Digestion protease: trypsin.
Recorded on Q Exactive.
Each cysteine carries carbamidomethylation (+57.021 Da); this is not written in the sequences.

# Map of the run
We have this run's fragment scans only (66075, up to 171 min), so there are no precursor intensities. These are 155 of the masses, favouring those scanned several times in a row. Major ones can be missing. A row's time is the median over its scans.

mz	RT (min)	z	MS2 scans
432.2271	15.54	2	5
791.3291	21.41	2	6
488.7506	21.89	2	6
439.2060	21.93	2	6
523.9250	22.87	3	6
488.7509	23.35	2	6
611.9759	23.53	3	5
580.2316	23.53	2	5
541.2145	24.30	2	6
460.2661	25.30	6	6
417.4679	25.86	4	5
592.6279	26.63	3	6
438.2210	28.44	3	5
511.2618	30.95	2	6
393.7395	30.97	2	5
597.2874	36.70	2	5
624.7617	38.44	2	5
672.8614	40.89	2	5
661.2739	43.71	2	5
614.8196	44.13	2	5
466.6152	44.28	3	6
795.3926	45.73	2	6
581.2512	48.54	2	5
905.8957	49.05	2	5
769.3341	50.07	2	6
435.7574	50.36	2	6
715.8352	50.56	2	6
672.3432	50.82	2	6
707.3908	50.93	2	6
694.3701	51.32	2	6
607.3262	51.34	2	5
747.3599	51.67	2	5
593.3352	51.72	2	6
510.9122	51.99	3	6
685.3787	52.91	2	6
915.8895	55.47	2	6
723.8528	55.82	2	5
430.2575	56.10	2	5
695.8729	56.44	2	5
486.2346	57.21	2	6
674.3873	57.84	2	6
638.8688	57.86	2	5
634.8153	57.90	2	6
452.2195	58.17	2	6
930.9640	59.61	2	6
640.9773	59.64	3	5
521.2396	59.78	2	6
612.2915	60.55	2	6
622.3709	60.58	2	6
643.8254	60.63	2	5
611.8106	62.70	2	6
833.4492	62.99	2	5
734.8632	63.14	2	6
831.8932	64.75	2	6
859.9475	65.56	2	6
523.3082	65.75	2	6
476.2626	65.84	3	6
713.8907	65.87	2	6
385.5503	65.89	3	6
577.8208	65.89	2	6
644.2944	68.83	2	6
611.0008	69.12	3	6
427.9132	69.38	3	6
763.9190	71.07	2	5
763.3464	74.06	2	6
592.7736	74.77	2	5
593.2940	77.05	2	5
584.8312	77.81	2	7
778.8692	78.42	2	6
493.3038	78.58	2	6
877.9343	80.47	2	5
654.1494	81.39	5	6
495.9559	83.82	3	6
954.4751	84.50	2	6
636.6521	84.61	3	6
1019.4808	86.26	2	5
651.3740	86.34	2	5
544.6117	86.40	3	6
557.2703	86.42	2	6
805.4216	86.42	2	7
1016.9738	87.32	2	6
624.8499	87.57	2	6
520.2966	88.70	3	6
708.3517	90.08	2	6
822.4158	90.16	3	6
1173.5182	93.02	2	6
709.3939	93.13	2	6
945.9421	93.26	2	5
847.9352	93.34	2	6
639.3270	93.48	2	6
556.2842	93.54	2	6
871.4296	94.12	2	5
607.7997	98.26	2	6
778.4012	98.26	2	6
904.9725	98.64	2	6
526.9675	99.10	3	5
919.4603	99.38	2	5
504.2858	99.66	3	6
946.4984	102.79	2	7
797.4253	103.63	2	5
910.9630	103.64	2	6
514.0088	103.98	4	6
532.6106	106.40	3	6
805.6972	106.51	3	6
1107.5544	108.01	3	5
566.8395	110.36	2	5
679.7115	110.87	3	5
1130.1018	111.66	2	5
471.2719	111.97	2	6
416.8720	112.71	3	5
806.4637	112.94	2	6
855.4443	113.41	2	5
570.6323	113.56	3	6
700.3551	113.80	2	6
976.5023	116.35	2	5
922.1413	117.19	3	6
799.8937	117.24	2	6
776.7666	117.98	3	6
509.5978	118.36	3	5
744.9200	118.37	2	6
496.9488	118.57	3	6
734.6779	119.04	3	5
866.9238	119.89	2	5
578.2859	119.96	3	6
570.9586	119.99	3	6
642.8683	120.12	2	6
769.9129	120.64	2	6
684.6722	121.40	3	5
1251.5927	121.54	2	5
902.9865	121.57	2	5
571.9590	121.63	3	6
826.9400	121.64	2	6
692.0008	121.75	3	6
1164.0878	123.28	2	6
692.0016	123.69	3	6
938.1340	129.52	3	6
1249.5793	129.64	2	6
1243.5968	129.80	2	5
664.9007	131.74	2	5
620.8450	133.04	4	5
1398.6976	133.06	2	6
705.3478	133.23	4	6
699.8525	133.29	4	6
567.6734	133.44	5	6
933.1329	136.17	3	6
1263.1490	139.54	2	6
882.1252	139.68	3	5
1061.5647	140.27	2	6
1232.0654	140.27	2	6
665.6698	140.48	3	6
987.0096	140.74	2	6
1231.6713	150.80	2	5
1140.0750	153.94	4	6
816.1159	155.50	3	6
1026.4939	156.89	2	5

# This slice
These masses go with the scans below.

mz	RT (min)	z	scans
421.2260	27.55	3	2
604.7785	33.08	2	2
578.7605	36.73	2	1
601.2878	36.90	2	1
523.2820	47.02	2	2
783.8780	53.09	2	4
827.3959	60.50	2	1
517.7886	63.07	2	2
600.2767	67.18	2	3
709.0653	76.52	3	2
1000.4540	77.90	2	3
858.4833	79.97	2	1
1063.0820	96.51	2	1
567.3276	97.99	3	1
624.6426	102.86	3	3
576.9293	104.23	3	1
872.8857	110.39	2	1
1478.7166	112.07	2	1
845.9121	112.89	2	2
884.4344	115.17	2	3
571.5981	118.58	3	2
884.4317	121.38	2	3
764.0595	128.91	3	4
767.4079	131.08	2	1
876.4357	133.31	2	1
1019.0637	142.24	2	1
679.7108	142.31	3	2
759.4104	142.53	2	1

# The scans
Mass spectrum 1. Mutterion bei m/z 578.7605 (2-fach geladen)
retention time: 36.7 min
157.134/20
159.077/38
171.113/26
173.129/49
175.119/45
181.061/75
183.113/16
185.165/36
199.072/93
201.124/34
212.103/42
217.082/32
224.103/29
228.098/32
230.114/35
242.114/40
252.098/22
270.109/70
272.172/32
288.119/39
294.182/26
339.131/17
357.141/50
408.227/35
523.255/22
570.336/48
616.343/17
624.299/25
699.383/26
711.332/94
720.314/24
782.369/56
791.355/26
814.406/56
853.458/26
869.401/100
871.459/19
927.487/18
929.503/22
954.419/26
Labelled peaks: no assignments
Ranked matches: not identified

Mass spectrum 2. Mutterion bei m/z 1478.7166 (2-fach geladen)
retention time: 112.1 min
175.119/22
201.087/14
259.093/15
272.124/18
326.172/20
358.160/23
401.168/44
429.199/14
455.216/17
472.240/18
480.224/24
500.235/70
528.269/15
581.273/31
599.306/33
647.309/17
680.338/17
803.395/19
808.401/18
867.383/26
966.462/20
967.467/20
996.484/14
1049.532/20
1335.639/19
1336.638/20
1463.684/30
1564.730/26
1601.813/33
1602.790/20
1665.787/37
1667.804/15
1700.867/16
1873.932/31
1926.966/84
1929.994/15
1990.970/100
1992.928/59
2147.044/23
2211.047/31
Labelled peaks: 175.119 is y1 +R | 480.224 is y4 +SM[+15.9949]A | 581.273 is y5 +T | 680.338 is y6 +V | 808.401 is y7 +Q | 1049.532 is y9 +LQ | 1335.639 is y12 +GND | 1463.684 is y14 +GA | 1564.730 is y15 +T | 1665.787 is y16 +T | 1990.970 is y19 +PEV | 2211.047 is y21 +GY | 272.124 is b3 +AAE | 401.168 is b4 +E | 500.235 is b5 +V | 599.306 is b6 +V | 803.395 is b8 +FG | 966.462 is b9 +Y | 1700.867 is y17-CH4SO | 1926.966 is y19-CH4SO | 2147.044 is y21-CH4SO | 472.240 is a5 | 201.087 is internal AE | 259.093 is internal EE | 326.172 is internal PEV | 358.160 is internal EEV | 429.199 is internal AEEV | 528.269 is internal PEVTT | 967.467 is b9 isotope | 1336.638 is y12 isotope
Ranked matches:
1) AAEEVVFGYPEVTTGAGNDLQQVTSM[+15.9949]AR (confidence 99%)

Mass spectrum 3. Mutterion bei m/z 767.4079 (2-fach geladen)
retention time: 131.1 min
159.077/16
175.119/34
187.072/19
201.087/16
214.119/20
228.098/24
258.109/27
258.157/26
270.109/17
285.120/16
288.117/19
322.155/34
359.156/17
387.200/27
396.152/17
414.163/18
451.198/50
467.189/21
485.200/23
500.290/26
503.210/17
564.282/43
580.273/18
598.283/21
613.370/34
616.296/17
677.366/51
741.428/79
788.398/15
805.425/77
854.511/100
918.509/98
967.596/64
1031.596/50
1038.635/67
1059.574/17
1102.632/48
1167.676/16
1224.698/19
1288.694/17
Labelled peaks: 175.119 is y1 +R | 322.155 is y2 +M[+15.9949] | 451.198 is y3 +E | 564.282 is y4 +L | 677.366 is y5 +L | 805.425 is y6 +Q | 918.509 is y7 +L | 1031.596 is y8 +L | 1102.632 is y9 +A | 1288.694 is y11 +GE | 503.210 is b6 | 616.296 is b7 +L | 258.157 is y2-CH4SO | 387.200 is y3-CH4SO | 613.370 is y5-CH4SO | 741.428 is y6-CH4SO | 788.398 is y6-NH3 | 854.511 is y7-CH4SO | 967.596 is y8-CH4SO | 1038.635 is y9-CH4SO | 1167.676 is y10-CH4SO | 1224.698 is y11-CH4SO | 228.098 is b3-H2O | 285.120 is b4-H2O | 414.163 is b5-H2O | 485.200 is b6-H2O | 598.283 is b7-H2O | 159.077 is internal TG | 187.072 is internal GE | 201.087 is internal EA | 258.109 is internal GEA | 270.109 is internal TGE-H2O | 288.117 is internal TGE | 359.156 is internal TGEA
Ranked matches:
1) GSTGEALLQLLEM[+15.9949]R (confidence 99%)

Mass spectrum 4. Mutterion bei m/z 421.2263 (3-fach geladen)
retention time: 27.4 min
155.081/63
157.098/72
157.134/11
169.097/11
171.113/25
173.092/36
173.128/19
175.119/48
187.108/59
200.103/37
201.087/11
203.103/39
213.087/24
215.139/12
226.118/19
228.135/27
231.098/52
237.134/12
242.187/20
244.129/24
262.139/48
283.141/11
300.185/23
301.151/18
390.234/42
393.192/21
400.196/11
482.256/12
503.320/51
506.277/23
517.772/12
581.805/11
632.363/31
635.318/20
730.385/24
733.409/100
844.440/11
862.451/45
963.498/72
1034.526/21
Labelled peaks: 262.139 is y2 +DK | 390.234 is y3 +K | 503.320 is y4 +L | 632.363 is y5 +E | 733.409 is y6 +T | 862.451 is y7 +E | 963.498 is y8 +T | 482.256 is y8++ | 1034.526 is y9 +A | 517.772 is y9++ | 581.805 is y11++ +GA | 157.098 is b2 +VG | 228.135 is b3 +A | 244.129 is y2-H2O | 187.108 is y3-NH3++ | 844.440 is y7-H2O | 155.081 is internal AT-H2O | 173.092 is internal AT | 200.103 is internal GAA | 203.103 is internal TE-CO | 213.087 is internal TE-H2O | 231.098 is internal TE | 242.187 is internal LK | 301.151 is internal GAAT
Ranked matches:
1) VGAATETELKDK (confidence 99%)

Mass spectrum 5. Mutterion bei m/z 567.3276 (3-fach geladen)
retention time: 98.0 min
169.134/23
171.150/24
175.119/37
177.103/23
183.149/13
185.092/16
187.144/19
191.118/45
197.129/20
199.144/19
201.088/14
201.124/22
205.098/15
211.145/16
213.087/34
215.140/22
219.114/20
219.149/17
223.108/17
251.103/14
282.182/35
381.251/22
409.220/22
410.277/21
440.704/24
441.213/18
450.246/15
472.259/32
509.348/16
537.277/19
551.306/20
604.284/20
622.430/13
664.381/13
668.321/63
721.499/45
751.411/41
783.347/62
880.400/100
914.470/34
Labelled peaks: 175.119 is y1 +R | 409.220 is y3 +FS | 537.277 is y4 +Q | 668.321 is y5 +M | 783.347 is y6 +D | 880.400 is y7 +P | 440.704 is y7++ | 751.411 is y13++ | 199.144 is b2 +VV | 721.499 is b7 | 171.150 is a2 | 169.134 is internal VP-CO | 183.149 is internal PL-CO | 185.092 is internal PD-CO | 197.129 is internal VP | 211.145 is internal PL | 213.087 is internal PD | 282.182 is internal PLA | 381.251 is internal PLAV | 410.277 is internal KPLA
Ranked matches:
1) VVLKPLAVPDMQFSR (confidence 99%)

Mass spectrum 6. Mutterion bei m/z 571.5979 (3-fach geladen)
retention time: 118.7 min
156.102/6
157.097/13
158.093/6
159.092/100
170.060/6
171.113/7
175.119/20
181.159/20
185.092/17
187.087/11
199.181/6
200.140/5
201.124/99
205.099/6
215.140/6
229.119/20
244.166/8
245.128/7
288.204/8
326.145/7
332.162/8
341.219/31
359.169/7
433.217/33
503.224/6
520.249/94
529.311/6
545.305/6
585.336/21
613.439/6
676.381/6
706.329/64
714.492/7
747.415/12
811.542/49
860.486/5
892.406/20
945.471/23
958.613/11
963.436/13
Labelled peaks: 175.119 is y1 +R | 433.217 is y4 +GNS | 520.249 is y5 +S | 706.329 is y6 +W | 892.406 is y7 +W | 963.436 is y8 +A | 229.119 is b2 +DI | 158.093 is y1-NH3 | 245.128 is y2-NH3 | 359.169 is y3-NH3 | 503.224 is y5-NH3 | 201.124 is a2 | 205.099 is internal GF | 159.092 is imm(W)
Ranked matches:
1) DIESTGFAWWSGNSR (confidence 99%)

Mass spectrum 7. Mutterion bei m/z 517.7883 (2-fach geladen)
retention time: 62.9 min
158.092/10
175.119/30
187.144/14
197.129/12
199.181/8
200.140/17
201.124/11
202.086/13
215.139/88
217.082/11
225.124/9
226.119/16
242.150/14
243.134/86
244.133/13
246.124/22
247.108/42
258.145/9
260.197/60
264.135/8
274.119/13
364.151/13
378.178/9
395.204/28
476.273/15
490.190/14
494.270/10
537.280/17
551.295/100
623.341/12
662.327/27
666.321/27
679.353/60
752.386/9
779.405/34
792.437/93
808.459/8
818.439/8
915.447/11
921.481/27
Labelled peaks: 175.119 is y1 +R | 395.204 is y3 +GY | 494.270 is y4 +V | 551.295 is y5 +G | 679.353 is y6 +Q | 792.437 is y7 +L | 921.481 is y8 +E | 243.134 is b2 +LE | 158.092 is y1-NH3 | 378.178 is y3-NH3 | 662.327 is y6-NH3 | 225.124 is b2-H2O | 623.341 is b6-NH3 | 215.139 is a2 | 242.150 is internal LQ
Ranked matches:
1) LELQGVGYR (confidence 50%)
2) LEIQGVGYR (confidence 50%)
Mass alone cannot separate the I and L versions.

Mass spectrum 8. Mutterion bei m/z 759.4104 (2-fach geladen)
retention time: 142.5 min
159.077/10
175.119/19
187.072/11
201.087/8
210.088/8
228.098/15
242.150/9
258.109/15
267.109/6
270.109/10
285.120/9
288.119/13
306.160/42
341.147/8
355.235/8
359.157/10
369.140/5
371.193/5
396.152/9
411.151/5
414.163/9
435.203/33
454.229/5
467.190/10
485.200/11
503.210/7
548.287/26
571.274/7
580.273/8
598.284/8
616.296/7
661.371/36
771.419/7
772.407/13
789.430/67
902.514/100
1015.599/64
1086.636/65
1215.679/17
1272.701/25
Compared with scan 3, the neutral mass is about 16.00 Da lighter. The peaks in common include scan 3's b6, b7 and y1. Moved by the same mass: scan 3's y2 to 306.160, y3 to 435.203, y4 to 548.287, y5 to 661.371, y6 to 789.430.
Labelled peaks: 175.119 is y1 +R | 306.160 is y2 +M | 435.203 is y3 +E | 548.287 is y4 +L | 661.371 is y5 +L | 789.430 is y6 +Q | 902.514 is y7 +L | 1015.599 is y8 +L | 1086.636 is y9 +A | 1215.679 is y10 +E | 1272.701 is y11 +G | 503.210 is b6 | 616.296 is b7 +L | 771.419 is y6-H2O | 772.407 is y6-NH3 | 228.098 is b3-H2O | 285.120 is b4-H2O | 414.163 is b5-H2O | 485.200 is b6-H2O | 598.284 is b7-H2O | 159.077 is internal TG | 187.072 is internal GE | 201.087 is internal EA | 242.150 is internal LQ | 258.109 is internal GEA | 270.109 is internal TGE-H2O | 288.119 is internal TGE | 355.235 is internal LLQ | 359.157 is internal TGEA | 371.193 is internal GEAL
Ranked matches:
1) GSTGEALLQLLEMR (confidence 99%)

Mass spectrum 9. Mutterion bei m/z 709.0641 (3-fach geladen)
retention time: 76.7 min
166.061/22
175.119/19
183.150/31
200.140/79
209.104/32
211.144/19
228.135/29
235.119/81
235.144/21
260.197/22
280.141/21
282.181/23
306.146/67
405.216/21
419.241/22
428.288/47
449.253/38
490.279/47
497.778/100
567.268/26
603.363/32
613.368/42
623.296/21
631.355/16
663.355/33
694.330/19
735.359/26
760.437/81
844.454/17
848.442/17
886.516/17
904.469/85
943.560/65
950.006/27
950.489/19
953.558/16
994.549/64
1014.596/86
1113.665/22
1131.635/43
Labelled peaks: 260.197 is y2 +IK | 428.288 is y4 +PA | 613.368 is y6 +GQ | 760.437 is y7 +F | 449.253 is y8++ +H | 994.549 is y9 +P | 497.778 is y9++ | 1131.635 is b10 | 211.144 is b2-NH3 | 280.141 is internal AHA | 282.181 is internal PIA | 419.241 is internal PIAH | 490.279 is internal PIAHA | 567.268 is internal PHFGQ | 603.363 is internal PIAHAI
Ranked matches:
1) VKPIAHAIWDPHFGQPAIK (confidence 90%)

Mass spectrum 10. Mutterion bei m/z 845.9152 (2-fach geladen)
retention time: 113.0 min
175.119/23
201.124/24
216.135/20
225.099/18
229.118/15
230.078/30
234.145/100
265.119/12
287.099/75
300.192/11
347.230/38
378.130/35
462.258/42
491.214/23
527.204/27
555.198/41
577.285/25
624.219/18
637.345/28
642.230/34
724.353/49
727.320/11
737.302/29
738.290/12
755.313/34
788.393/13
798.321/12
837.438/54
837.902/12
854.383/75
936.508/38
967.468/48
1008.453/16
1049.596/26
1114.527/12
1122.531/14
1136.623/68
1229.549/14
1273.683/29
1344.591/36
Labelled peaks: 234.145 is y2 +SK | 347.230 is y3 +L | 462.258 is y4 +D | 577.285 is y5 +D | 724.353 is y6 +F | 837.438 is y7 +I | 936.508 is y8 +V | 1049.596 is y9 +L | 1273.683 is y11 +H[+15.9949]A | 637.345 is y11++ | 788.393 is y14++ +NGM | 230.078 is b2 +DN | 287.099 is b3 +G | 642.230 is b6 +MH[+15.9949]A | 755.313 is b7 +L | 854.383 is b8 +V | 967.468 is b9 +I | 1344.591 is b12 +FDD | 216.135 is y2-H2O | 624.219 is b6-H2O | 737.302 is b7-H2O | 738.290 is b7-NH3 | 727.320 is a7 | 201.124 is internal LS | 225.099 is internal H[+15.9949]A | 229.118 is internal DL | 378.130 is internal FDD | 491.214 is internal IFDD
Ranked matches:
1) DNGMH[+15.9949]ALVIFDDLSK (confidence 85%)
2) DNGM[+15.9949]HALVIFDDLSK (confidence 15%)
The fragments leave the site open.

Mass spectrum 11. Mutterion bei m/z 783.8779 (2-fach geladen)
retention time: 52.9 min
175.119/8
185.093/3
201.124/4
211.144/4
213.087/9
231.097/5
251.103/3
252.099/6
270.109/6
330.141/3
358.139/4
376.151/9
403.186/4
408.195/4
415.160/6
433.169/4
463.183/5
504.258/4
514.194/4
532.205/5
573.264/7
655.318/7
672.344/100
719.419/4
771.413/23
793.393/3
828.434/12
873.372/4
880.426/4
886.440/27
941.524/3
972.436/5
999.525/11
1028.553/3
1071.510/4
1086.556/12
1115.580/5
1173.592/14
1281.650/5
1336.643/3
Labelled peaks: 175.119 is y1 +R | 886.440 is y9 | 999.525 is y10 +L | 1086.556 is y11 +S | 1173.592 is y12 +S | 1336.643 is y13 +Y | 231.097 is b2 +ET | 213.087 is b2-H2O | 376.151 is b3-H2O | 463.183 is b4-H2O
Ranked matches:
1) ETYSSLGVPAN[+0.9840]SNAR (confidence 25%)
2) ETYSSLGVPANSN[+0.9840]AR (confidence 15%)
The fragments leave the site open.

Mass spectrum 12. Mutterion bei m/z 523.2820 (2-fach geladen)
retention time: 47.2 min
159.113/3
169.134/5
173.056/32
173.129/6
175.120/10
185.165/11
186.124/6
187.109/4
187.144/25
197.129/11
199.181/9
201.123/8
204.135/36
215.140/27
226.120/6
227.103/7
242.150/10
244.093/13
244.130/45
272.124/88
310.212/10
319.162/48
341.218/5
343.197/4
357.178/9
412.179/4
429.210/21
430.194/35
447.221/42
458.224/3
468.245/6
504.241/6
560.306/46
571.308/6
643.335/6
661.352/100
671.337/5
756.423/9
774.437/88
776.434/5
Labelled peaks: 204.135 is y2 +GK | 319.162 is y3 +D | 447.221 is y4 +Q | 560.306 is y5 +I | 661.352 is y6 +T | 774.437 is y7 +I | 173.056 is b2 +DG | 272.124 is b3 +V | 186.124 is y2-H2O | 187.109 is y2-NH3 | 429.210 is y4-H2O | 430.194 is y4-NH3 | 756.423 is y7-H2O | 468.245 is b5-H2O | 244.130 is a3 | 187.144 is internal IT-CO | 197.129 is internal IT-H2O | 215.140 is internal IT | 242.150 is internal IQ | 244.093 is internal QD | 343.197 is internal TIQ | 357.178 is internal IQD | 458.224 is internal TIQD
Ranked matches:
1) DGVITIQDGK (confidence 99%)

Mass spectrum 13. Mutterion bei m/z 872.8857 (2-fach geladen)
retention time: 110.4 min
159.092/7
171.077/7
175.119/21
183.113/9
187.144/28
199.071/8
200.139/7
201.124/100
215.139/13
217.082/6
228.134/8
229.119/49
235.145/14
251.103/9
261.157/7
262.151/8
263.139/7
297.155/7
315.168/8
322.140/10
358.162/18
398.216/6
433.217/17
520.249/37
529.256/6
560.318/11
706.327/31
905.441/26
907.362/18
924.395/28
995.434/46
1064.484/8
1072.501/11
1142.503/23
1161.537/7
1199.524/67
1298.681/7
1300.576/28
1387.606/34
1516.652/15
Compared with scan 6, this peptide measures about 31.98 Da heavier. The peaks in common include that scan's b2, y1, y4, y5 and y6. Moved by the same mass: that scan's y7 to 924.395, y8 to 995.434.
Labelled peaks: 175.119 is y1 +R | 262.151 is y2 +S | 433.217 is y4 +GN | 520.249 is y5 +S | 706.327 is y6 +W | 924.395 is y7 +W[+31.9898] | 995.434 is y8 +A | 1142.503 is y9 +F | 1199.524 is y10 +G | 1300.576 is y11 +T | 1387.606 is y12 +S | 1516.652 is y13 +E | 229.119 is b2 +DI | 358.162 is b3 +E | 907.362 is y7-NH3 | 201.124 is a2 | 199.071 is internal ES-H2O | 217.082 is internal ES | 159.092 is imm(W)
Ranked matches:
1) DIESTGFAW[+31.9898]WSGNSR (confidence 90%)

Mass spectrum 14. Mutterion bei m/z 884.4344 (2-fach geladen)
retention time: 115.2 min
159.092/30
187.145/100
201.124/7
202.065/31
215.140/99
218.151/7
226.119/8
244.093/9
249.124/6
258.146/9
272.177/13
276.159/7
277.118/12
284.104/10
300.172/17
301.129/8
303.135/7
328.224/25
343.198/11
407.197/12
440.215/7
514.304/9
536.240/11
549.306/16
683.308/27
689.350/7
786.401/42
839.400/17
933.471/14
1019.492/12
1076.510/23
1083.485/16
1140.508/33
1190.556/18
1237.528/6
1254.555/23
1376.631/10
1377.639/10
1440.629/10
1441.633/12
Labelled peaks: no assignments
Ranked matches: no peptide assigned

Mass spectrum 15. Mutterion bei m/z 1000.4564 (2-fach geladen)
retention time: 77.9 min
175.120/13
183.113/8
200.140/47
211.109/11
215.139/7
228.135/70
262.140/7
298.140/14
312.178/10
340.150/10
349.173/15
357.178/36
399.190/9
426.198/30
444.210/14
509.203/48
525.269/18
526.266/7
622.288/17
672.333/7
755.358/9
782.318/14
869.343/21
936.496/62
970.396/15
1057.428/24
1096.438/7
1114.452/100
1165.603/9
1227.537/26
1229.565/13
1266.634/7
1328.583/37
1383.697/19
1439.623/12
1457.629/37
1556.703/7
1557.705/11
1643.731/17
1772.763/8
Labelled peaks: 262.140 is y2 +DK | 349.173 is y3 +S | 509.203 is y4 +C | 622.288 is y5 +I | 782.318 is y6 +C | 869.343 is y7 +S | 970.396 is y8 +T | 1057.428 is y9 +S | 1114.452 is y10 +G | 1227.537 is y11 +L | 1328.583 is y12 +T | 1457.629 is y13 +E | 1556.703 is y14 +V | 1643.731 is y15 +S | 1772.763 is y16 +E | 228.135 is b2 +NL | 357.178 is b3 +E | 444.210 is b4 +S | 1096.438 is y10-H2O | 1439.623 is y13-H2O | 211.109 is b2-NH3 | 340.150 is b3-NH3 | 426.198 is b4-H2O | 525.269 is b5-H2O | 755.358 is b7-H2O | 200.140 is a2 | 215.139 is internal TL | 1557.705 is y14 isotope
Ranked matches:
1) NLESVETLGSTSCICSDK (confidence 99%)

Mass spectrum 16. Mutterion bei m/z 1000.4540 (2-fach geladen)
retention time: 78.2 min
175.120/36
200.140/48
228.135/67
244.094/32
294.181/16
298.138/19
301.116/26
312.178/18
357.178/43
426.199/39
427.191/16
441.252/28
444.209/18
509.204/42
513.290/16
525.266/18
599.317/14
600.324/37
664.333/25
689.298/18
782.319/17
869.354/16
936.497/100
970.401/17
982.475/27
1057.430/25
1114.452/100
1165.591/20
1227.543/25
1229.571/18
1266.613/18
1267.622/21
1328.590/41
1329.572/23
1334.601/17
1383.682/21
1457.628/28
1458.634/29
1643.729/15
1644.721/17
Same precursor as scan 15 and at about the same time. Recurring here: that scan's y7, y8, y9, y10, y11, y12, y13 and y15.
Labelled peaks: 509.204 is y4 | 782.319 is y6 +CI | 869.354 is y7 +S | 970.401 is y8 +T | 1057.430 is y9 +S | 1114.452 is y10 +G | 1227.543 is y11 +L | 1328.590 is y12 +T | 1457.628 is y13 +E | 1643.729 is y15 +SV | 228.135 is b2 +NL | 357.178 is b3 +E | 444.209 is b4 +S | 426.199 is b4-H2O | 525.266 is b5-H2O | 200.140 is a2 | 1458.634 is y13 isotope | 1644.721 is y15 isotope
Ranked matches:
1) NLESVETLGSTSCICSDK (confidence 99%)

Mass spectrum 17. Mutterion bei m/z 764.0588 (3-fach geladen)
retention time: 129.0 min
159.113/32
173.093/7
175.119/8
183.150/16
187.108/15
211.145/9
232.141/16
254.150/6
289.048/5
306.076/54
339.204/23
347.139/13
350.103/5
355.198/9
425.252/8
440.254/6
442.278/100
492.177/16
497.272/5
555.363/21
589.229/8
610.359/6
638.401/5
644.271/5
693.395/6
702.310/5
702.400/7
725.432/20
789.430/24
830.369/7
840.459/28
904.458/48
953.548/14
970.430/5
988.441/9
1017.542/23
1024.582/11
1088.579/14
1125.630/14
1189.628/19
Labelled peaks: 175.119 is y1 +R | 232.141 is y2 +G | 442.278 is y4 +PI | 555.363 is y5 +I | 702.400 is y6 +M[+15.9949] | 789.430 is y7 +S | 904.458 is y8 +D | 1017.542 is y9 +I | 1088.579 is y10 +A | 1189.628 is y11 +T | 187.108 is b2 +SV | 347.139 is b3 +C | 589.229 is b5 +EP[+15.9949] | 702.310 is b6 +I | 830.369 is b7 +Q | 988.441 is b9 +TG | 425.252 is y4-NH3 | 638.401 is y6-CH4SO | 725.432 is y7-CH4SO | 840.459 is y8-CH4SO | 953.548 is y9-CH4SO | 1024.582 is y10-CH4SO | 1125.630 is y11-CH4SO | 970.430 is b9-H2O | 159.113 is a2 | 173.093 is internal TA | 183.150 is internal IP-CO | 211.145 is internal IP | 350.103 is internal DSM[+15.9949] | 355.198 is internal P[+15.9949]IQ
Ranked matches:
1) SVCEP[+15.9949]IQTGITAIDSM[+15.9949]IPIGR (confidence 45%)

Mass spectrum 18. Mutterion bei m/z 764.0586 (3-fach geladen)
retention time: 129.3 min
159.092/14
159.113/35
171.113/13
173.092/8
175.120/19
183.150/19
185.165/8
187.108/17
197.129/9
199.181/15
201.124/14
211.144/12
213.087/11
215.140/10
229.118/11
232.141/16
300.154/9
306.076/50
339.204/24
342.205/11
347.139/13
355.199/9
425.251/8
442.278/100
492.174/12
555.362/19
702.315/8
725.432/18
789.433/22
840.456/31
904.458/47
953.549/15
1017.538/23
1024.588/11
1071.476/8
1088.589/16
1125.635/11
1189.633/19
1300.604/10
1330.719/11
Labelled peaks: 175.120 is y1 +R | 232.141 is y2 +G | 442.278 is y4 +PI | 555.362 is y5 +I | 789.433 is y7 +SM[+15.9949] | 904.458 is y8 +D | 1017.538 is y9 +I | 1088.589 is y10 +A | 1189.633 is y11 +T | 187.108 is b2 +SV | 347.139 is b3 +C | 702.315 is b6 +EP[+15.9949]I | 425.251 is y4-NH3 | 725.432 is y7-CH4SO | 840.456 is y8-CH4SO | 953.549 is y9-CH4SO | 1024.588 is y10-CH4SO | 1125.635 is y11-CH4SO | 159.113 is a2 | 171.113 is internal GI | 173.092 is internal TA | 183.150 is internal IP-CO | 197.129 is internal IT-H2O | 201.124 is internal ID-CO | 211.144 is internal IP | 215.140 is internal IT | 229.118 is internal ID | 300.154 is internal AID | 355.199 is internal P[+15.9949]IQ
Ranked matches:
1) SVCEP[+15.9949]IQTGITAIDSM[+15.9949]IPIGR (confidence 55%)

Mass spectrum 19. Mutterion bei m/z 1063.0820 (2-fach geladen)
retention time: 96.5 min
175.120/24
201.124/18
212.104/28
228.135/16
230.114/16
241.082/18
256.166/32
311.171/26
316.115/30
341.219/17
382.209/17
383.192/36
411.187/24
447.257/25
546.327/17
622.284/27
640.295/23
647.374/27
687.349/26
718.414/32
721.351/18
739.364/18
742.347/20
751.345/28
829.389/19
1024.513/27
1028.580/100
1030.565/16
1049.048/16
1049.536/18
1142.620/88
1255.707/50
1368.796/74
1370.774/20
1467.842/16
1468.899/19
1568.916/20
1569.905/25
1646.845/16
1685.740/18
Labelled peaks: 447.257 is y4 | 546.327 is y5 +V | 647.374 is y6 +T | 718.414 is y7 +A | 1028.580 is y10 +PNV | 1142.620 is y11 +N | 1255.707 is y12 +I | 1368.796 is y13 +L | 1467.842 is y14 +V | 1568.916 is y15 +T | 201.124 is y2-NH3 | 411.187 is b4-H2O | 640.295 is b6-H2O | 739.364 is b7-H2O | 212.104 is internal NP | 228.135 is internal VQ | 230.114 is internal QT | 311.171 is internal PNV | 341.219 is internal LIN | 382.209 is internal PNVA
Ranked matches:
1) E[+14.0157]EGVQTVLINPNVATVQTAK (confidence 15%)
2) EE[+14.0157]GVQTVLINPNVATVQTAK (confidence 15%)
The fragments leave the site open.

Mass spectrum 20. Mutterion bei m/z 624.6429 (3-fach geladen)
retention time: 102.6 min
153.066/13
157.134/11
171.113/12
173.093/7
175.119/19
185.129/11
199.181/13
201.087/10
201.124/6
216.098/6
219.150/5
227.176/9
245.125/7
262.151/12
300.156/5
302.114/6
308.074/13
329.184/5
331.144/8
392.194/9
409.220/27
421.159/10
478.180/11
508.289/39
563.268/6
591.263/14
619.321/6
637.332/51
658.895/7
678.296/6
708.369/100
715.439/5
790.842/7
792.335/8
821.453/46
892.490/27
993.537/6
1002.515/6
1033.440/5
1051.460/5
Labelled peaks: 175.119 is y1 +R | 262.151 is y2 +S | 409.220 is y3 +F | 508.289 is y4 +V | 637.332 is y5 +E | 708.369 is y6 +A | 821.453 is y7 +I | 892.490 is y8 +A | 993.537 is y9 +T | 171.113 is b2 +AV | 331.144 is b3 +C | 478.180 is b4 +M[+15.9949] | 591.263 is b5 +I | 678.296 is b6 +S | 792.335 is b7 +N | 1051.460 is b10 +STA | 245.125 is y2-NH3 | 392.194 is y3-NH3 | 619.321 is y5-H2O | 1033.440 is b10-H2O | 563.268 is a5 | 157.134 is internal AI-CO | 173.093 is internal TA | 185.129 is internal AI | 201.087 is internal AE | 201.124 is internal IS | 300.156 is internal AEV | 308.074 is internal CM[+15.9949] | 421.159 is internal CM[+15.9949]I
Ranked matches:
1) AVCM[+15.9949]ISNSTAIAEVFSR (confidence 99%)

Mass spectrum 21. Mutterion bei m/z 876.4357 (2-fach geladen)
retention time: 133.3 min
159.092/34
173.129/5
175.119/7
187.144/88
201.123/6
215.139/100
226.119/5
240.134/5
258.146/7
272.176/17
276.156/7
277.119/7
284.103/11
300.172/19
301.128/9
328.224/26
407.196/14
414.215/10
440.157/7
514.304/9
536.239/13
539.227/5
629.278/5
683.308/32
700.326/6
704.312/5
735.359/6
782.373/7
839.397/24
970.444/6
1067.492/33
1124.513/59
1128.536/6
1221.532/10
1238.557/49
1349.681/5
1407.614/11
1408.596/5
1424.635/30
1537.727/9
Labelled peaks: no assignments
Ranked matches: unassigned

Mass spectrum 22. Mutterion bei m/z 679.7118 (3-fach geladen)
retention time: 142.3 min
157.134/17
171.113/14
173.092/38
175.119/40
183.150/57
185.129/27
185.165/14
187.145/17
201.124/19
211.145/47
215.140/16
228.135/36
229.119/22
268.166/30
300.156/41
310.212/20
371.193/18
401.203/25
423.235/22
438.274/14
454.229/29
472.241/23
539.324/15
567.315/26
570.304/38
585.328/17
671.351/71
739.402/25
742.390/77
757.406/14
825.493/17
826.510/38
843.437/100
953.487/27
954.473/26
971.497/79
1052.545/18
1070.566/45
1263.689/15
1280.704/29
Labelled peaks: 175.119 is y1 +R | 423.235 is y3 +TF | 570.304 is y4 +F | 671.351 is y5 +T | 742.390 is y6 +A | 843.437 is y7 +T | 971.497 is y8 +Q | 1070.566 is y9 +V | 1280.704 is y11 +PI | 173.092 is b2 +AT | 401.203 is b4 +LD | 472.241 is b5 +A | 585.328 is b6 +L | 757.406 is b8 +AT | 953.487 is y8-H2O | 954.473 is y8-NH3 | 1052.545 is y9-H2O | 268.166 is b3-H2O | 454.229 is b5-H2O | 567.315 is b6-H2O | 739.402 is b8-H2O | 157.134 is internal AL-CO | 183.150 is internal PI-CO | 185.129 is internal AL | 187.145 is internal TL-CO | 201.124 is internal LD-CO | 211.145 is internal PI | 215.140 is internal TL | 228.135 is internal VQ | 229.119 is internal LD | 300.156 is internal LDA | 310.212 is internal PIV | 371.193 is internal DALA | 438.274 is internal PIVQ | 539.324 is internal PIVQT
Ranked matches:
1) ATLDALATPIVQTATFTFR (confidence 99%)

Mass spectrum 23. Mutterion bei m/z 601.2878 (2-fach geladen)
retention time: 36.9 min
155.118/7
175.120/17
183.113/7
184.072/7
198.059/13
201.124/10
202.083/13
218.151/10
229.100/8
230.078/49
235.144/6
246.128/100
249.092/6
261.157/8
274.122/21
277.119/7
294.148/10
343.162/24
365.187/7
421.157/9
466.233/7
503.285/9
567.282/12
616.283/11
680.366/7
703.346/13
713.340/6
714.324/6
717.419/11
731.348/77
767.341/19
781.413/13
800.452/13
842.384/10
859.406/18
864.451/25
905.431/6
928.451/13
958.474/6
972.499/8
Labelled peaks: 175.120 is y1 +R | 731.348 is y5 | 859.406 is y6 +Q | 972.499 is y7 +I | 230.078 is b2 +ND | 343.162 is b3 +I | 616.283 is y4-H2O | 713.340 is y5-H2O | 714.324 is y5-NH3 | 842.384 is y6-NH3 | 202.083 is a2
Ranked matches:
1) NDIQPW[+15.9949]QER (confidence 60%)
2) NDIQP[+15.9949]WQER (confidence 10%)
The fragments leave the site open.

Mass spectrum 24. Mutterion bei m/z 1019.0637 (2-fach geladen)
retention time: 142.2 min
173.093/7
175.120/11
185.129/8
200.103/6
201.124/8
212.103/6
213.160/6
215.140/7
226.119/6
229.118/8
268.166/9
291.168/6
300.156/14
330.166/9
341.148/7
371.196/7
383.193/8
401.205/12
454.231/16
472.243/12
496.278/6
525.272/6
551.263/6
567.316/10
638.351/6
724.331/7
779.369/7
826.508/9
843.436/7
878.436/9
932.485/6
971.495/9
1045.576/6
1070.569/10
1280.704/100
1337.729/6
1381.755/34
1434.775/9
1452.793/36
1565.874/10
Same neutral mass as scan 22, at another charge and at about the same time. Recurring here: scan 22's b2, b4, b5, y1, y7, y8, y9 and y11.
Labelled peaks: 175.120 is y1 +R | 843.436 is y7 | 971.495 is y8 +Q | 1070.569 is y9 +V | 1280.704 is y11 +PI | 1381.755 is y12 +T | 1452.793 is y13 +A | 1565.874 is y14 +L | 173.093 is b2 +AT | 401.205 is b4 +LD | 472.243 is b5 +A | 1434.775 is y13-H2O | 268.166 is b3-H2O | 383.193 is b4-H2O | 454.231 is b5-H2O | 567.316 is b6-H2O | 638.351 is b7-H2O | 185.129 is internal AL | 201.124 is internal LD-CO | 213.160 is internal IV | 215.140 is internal TL | 229.118 is internal LD | 300.156 is internal LDA | 330.166 is internal TLD | 371.196 is internal DALA
Ranked matches:
1) ATLDALATPIVQTATFTFR (confidence 99%)

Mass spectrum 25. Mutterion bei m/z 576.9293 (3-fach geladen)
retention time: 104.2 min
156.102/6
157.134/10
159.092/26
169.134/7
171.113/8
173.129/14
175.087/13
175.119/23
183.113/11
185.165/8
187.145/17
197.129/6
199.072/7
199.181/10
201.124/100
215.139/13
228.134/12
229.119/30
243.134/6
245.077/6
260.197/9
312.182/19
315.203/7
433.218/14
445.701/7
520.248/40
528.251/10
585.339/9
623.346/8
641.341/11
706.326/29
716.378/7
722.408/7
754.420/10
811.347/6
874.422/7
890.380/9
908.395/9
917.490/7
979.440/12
Compared with scan 6, this peptide measures about 15.99 Da heavier. Shared peaks include that scan's b2, y1, y4, y5 and y6. Shifted by that mass: that scan's y7 to 908.395, y8 to 979.440.
Labelled peaks: 175.119 is y1 +R | 433.218 is y4 +GNS | 520.248 is y5 +S | 706.326 is y6 +W | 908.395 is y7 +W[+15.9949] | 979.440 is y8 +A | 229.119 is b2 +DI | 445.701 is y7-H2O++ | 201.124 is a2 | 215.139 is internal IE-CO | 243.134 is internal IE | 159.092 is imm(W)
Ranked matches:
1) DIESTGFAW[+15.9949]WSGNSR (confidence 75%)

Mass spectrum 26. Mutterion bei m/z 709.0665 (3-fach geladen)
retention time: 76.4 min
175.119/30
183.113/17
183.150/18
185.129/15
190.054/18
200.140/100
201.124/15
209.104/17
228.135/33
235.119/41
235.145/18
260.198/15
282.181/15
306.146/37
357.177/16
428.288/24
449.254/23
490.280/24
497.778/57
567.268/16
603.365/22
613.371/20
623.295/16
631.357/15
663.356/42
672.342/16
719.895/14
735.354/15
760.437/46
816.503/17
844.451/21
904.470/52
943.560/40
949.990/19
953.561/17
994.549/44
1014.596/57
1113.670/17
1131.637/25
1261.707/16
The same precursor as scan 9 and at about the same time. Recurring here: that scan's b10, y2, y4, y6, y7, y8++, y9 and y9++.
Labelled peaks: 260.198 is y2 +IK | 428.288 is y4 +PA | 613.371 is y6 +GQ | 760.437 is y7 +F | 449.254 is y8++ +H | 994.549 is y9 +P | 497.778 is y9++ | 1131.637 is b10 | 282.181 is internal PIA | 490.280 is internal PIAHA | 567.268 is internal PHFGQ | 603.365 is internal PIAHAI
Ranked matches:
1) VKPIAHAIWDPHFGQPAIK (confidence 90%)

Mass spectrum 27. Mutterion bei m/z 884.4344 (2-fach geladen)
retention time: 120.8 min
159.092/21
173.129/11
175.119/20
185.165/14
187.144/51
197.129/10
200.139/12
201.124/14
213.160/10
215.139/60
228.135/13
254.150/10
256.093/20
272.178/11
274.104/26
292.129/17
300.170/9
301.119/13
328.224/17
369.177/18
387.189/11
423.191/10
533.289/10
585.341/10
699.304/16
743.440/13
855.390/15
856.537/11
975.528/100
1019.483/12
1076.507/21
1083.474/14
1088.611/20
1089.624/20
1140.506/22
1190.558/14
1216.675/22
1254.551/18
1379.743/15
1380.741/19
Labelled peaks: no assignments
Ranked matches: unknown

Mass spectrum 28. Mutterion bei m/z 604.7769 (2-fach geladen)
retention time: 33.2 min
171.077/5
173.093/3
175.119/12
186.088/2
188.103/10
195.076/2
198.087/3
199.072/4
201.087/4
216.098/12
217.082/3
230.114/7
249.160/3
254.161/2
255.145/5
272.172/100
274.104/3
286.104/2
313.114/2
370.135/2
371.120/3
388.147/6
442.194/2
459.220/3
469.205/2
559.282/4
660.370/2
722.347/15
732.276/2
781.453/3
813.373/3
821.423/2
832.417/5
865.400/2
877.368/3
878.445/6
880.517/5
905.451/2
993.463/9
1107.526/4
Labelled peaks: 175.119 is y1 +R | 272.172 is y2 +P | 559.282 is y5 +TAD | 722.347 is y6 +Y | 821.423 is y7 +V | 878.445 is y8 +G | 993.463 is y9 +D | 216.098 is b2 +NT | 388.147 is b4 +DG | 254.161 is y2-H2O | 255.145 is y2-NH3 | 198.087 is b2-H2O | 199.072 is b2-NH3 | 313.114 is b3-H2O | 370.135 is b4-H2O | 371.120 is b4-NH3 | 469.205 is b5-H2O | 188.103 is a2 | 173.093 is internal TA | 217.082 is internal TD | 274.104 is internal TDG
Ranked matches:
1) NTDGVYTADPR (confidence 90%)

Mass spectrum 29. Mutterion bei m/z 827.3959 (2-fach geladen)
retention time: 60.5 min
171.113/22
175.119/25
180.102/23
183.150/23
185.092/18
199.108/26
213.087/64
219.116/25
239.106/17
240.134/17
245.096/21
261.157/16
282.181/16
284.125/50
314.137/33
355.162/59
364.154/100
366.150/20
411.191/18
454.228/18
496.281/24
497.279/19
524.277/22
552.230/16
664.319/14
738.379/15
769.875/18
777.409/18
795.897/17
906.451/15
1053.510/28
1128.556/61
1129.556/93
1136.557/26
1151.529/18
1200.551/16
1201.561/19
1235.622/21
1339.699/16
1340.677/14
Labelled peaks: 664.319 is y5 | 777.409 is y6 +I | 906.451 is y7 +E | 1053.510 is y8 +F | 1200.551 is y9 +M[+15.9949] | 769.875 is y13++ | 213.087 is b2 +DP | 284.125 is b3 +A | 355.162 is b4 +A | 454.228 is b5 +V | 1136.557 is y9-CH4SO | 1235.622 is y10-CH4SO | 185.092 is a2 | 240.134 is internal PAA | 1201.561 is y9 isotope
Ranked matches:
1) DPAAVM[+15.9949]FEINSCRK (confidence 99%)

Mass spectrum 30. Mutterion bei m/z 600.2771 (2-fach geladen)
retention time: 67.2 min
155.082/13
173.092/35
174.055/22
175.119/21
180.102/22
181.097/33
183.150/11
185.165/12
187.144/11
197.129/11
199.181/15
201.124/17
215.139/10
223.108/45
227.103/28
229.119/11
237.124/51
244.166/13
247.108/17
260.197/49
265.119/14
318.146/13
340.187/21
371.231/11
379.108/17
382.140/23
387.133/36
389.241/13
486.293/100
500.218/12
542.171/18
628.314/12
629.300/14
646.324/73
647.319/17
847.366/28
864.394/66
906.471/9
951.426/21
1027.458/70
Labelled peaks: 260.197 is y2 +LK | 389.241 is y3 +E | 486.293 is y4 +P | 646.324 is y5 +C | 864.394 is y6 +W[+31.9898] | 1027.458 is y7 +Y | 173.092 is b2 +AT | 371.231 is y3-H2O | 628.314 is y5-H2O | 629.300 is y5-NH3 | 847.366 is y6-NH3 | 155.082 is b2-H2O | 318.146 is b3-H2O | 227.103 is internal PE | 237.124 is internal TY-CO | 247.108 is internal TY-H2O | 265.119 is internal TY | 340.187 is internal PEL | 379.108 is internal W[+31.9898]C | 382.140 is internal YW[+31.9898] | 387.133 is internal CPE | 500.218 is internal CPEL | 542.171 is internal YW[+31.9898]C
Ranked matches:
1) ATYW[+31.9898]CPELK (confidence 90%)

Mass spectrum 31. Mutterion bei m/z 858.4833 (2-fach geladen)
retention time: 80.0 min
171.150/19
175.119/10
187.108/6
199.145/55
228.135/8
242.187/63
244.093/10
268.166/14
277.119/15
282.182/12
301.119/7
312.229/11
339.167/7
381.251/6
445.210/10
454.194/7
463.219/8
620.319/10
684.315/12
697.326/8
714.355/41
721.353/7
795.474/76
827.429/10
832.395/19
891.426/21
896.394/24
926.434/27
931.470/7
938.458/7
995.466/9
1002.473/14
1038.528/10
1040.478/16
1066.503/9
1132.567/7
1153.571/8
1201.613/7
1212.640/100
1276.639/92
Relative to scan 5, the neutral mass is about 15.99 Da heavier. Recurring here: that scan's b2 and y1. Shifted by that mass: scan 5's y5 to 684.315, y7 to 896.394.
Labelled peaks: 175.119 is y1 +R | 684.315 is y5 | 896.394 is y7 +PD | 995.466 is y8 +V | 1066.503 is y9 +A | 1276.639 is y11 +PL | 199.145 is b2 +VV | 312.229 is b3 +L | 620.319 is y5-CH4SO | 832.395 is y7-CH4SO | 931.470 is y8-CH4SO | 1212.640 is y11-CH4SO | 171.150 is a2 | 268.166 is internal AVP | 282.182 is internal PLA | 381.251 is internal PLAV
Ranked matches:
1) VVLKPLAVPDM[+15.9949]QFSR (confidence 99%)

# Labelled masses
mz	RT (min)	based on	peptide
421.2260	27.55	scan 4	VGAATETELKDK
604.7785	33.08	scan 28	NTDGVYTADPR
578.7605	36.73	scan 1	unknown
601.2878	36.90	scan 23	NDIQPW[+15.9949]QER (uncertain)
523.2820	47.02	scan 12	DGVITIQDGK
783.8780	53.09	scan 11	ETYSSLGVPAN[+0.9840]SNAR (only a guess)
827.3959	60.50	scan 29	DPAAVM[+15.9949]FEINSCRK
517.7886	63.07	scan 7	LELQGVGYR (I or L uncertain)
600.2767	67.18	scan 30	ATYW[+31.9898]CPELK
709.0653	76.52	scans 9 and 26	VKPIAHAIWDPHFGQPAIK
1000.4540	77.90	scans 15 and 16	NLESVETLGSTSCICSDK
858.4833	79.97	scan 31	VVLKPLAVPDM[+15.9949]QFSR
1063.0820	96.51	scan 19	E[+14.0157]EGVQTVLINPNVATVQTAK (only a guess)
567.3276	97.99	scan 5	VVLKPLAVPDMQFSR
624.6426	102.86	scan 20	AVCM[+15.9949]ISNSTAIAEVFSR
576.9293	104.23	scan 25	DIESTGFAW[+15.9949]WSGNSR (uncertain)
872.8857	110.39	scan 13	DIESTGFAW[+31.9898]WSGNSR
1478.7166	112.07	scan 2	AAEEVVFGYPEVTTGAGNDLQQVTSM[+15.9949]AR
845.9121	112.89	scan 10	DNGMH[+15.9949]ALVIFDDLSK (site uncertain)
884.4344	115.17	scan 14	unknown
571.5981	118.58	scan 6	DIESTGFAWWSGNSR
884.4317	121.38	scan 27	unknown
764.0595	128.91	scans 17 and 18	SVCEP[+15.9949]IQTGITAIDSM[+15.9949]IPIGR (uncertain)
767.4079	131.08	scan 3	GSTGEALLQLLEM[+15.9949]R
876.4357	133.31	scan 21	unknown
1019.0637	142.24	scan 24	ATLDALATPIVQTATFTFR
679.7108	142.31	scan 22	ATLDALATPIVQTATFTFR
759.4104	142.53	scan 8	GSTGEALLQLLEMR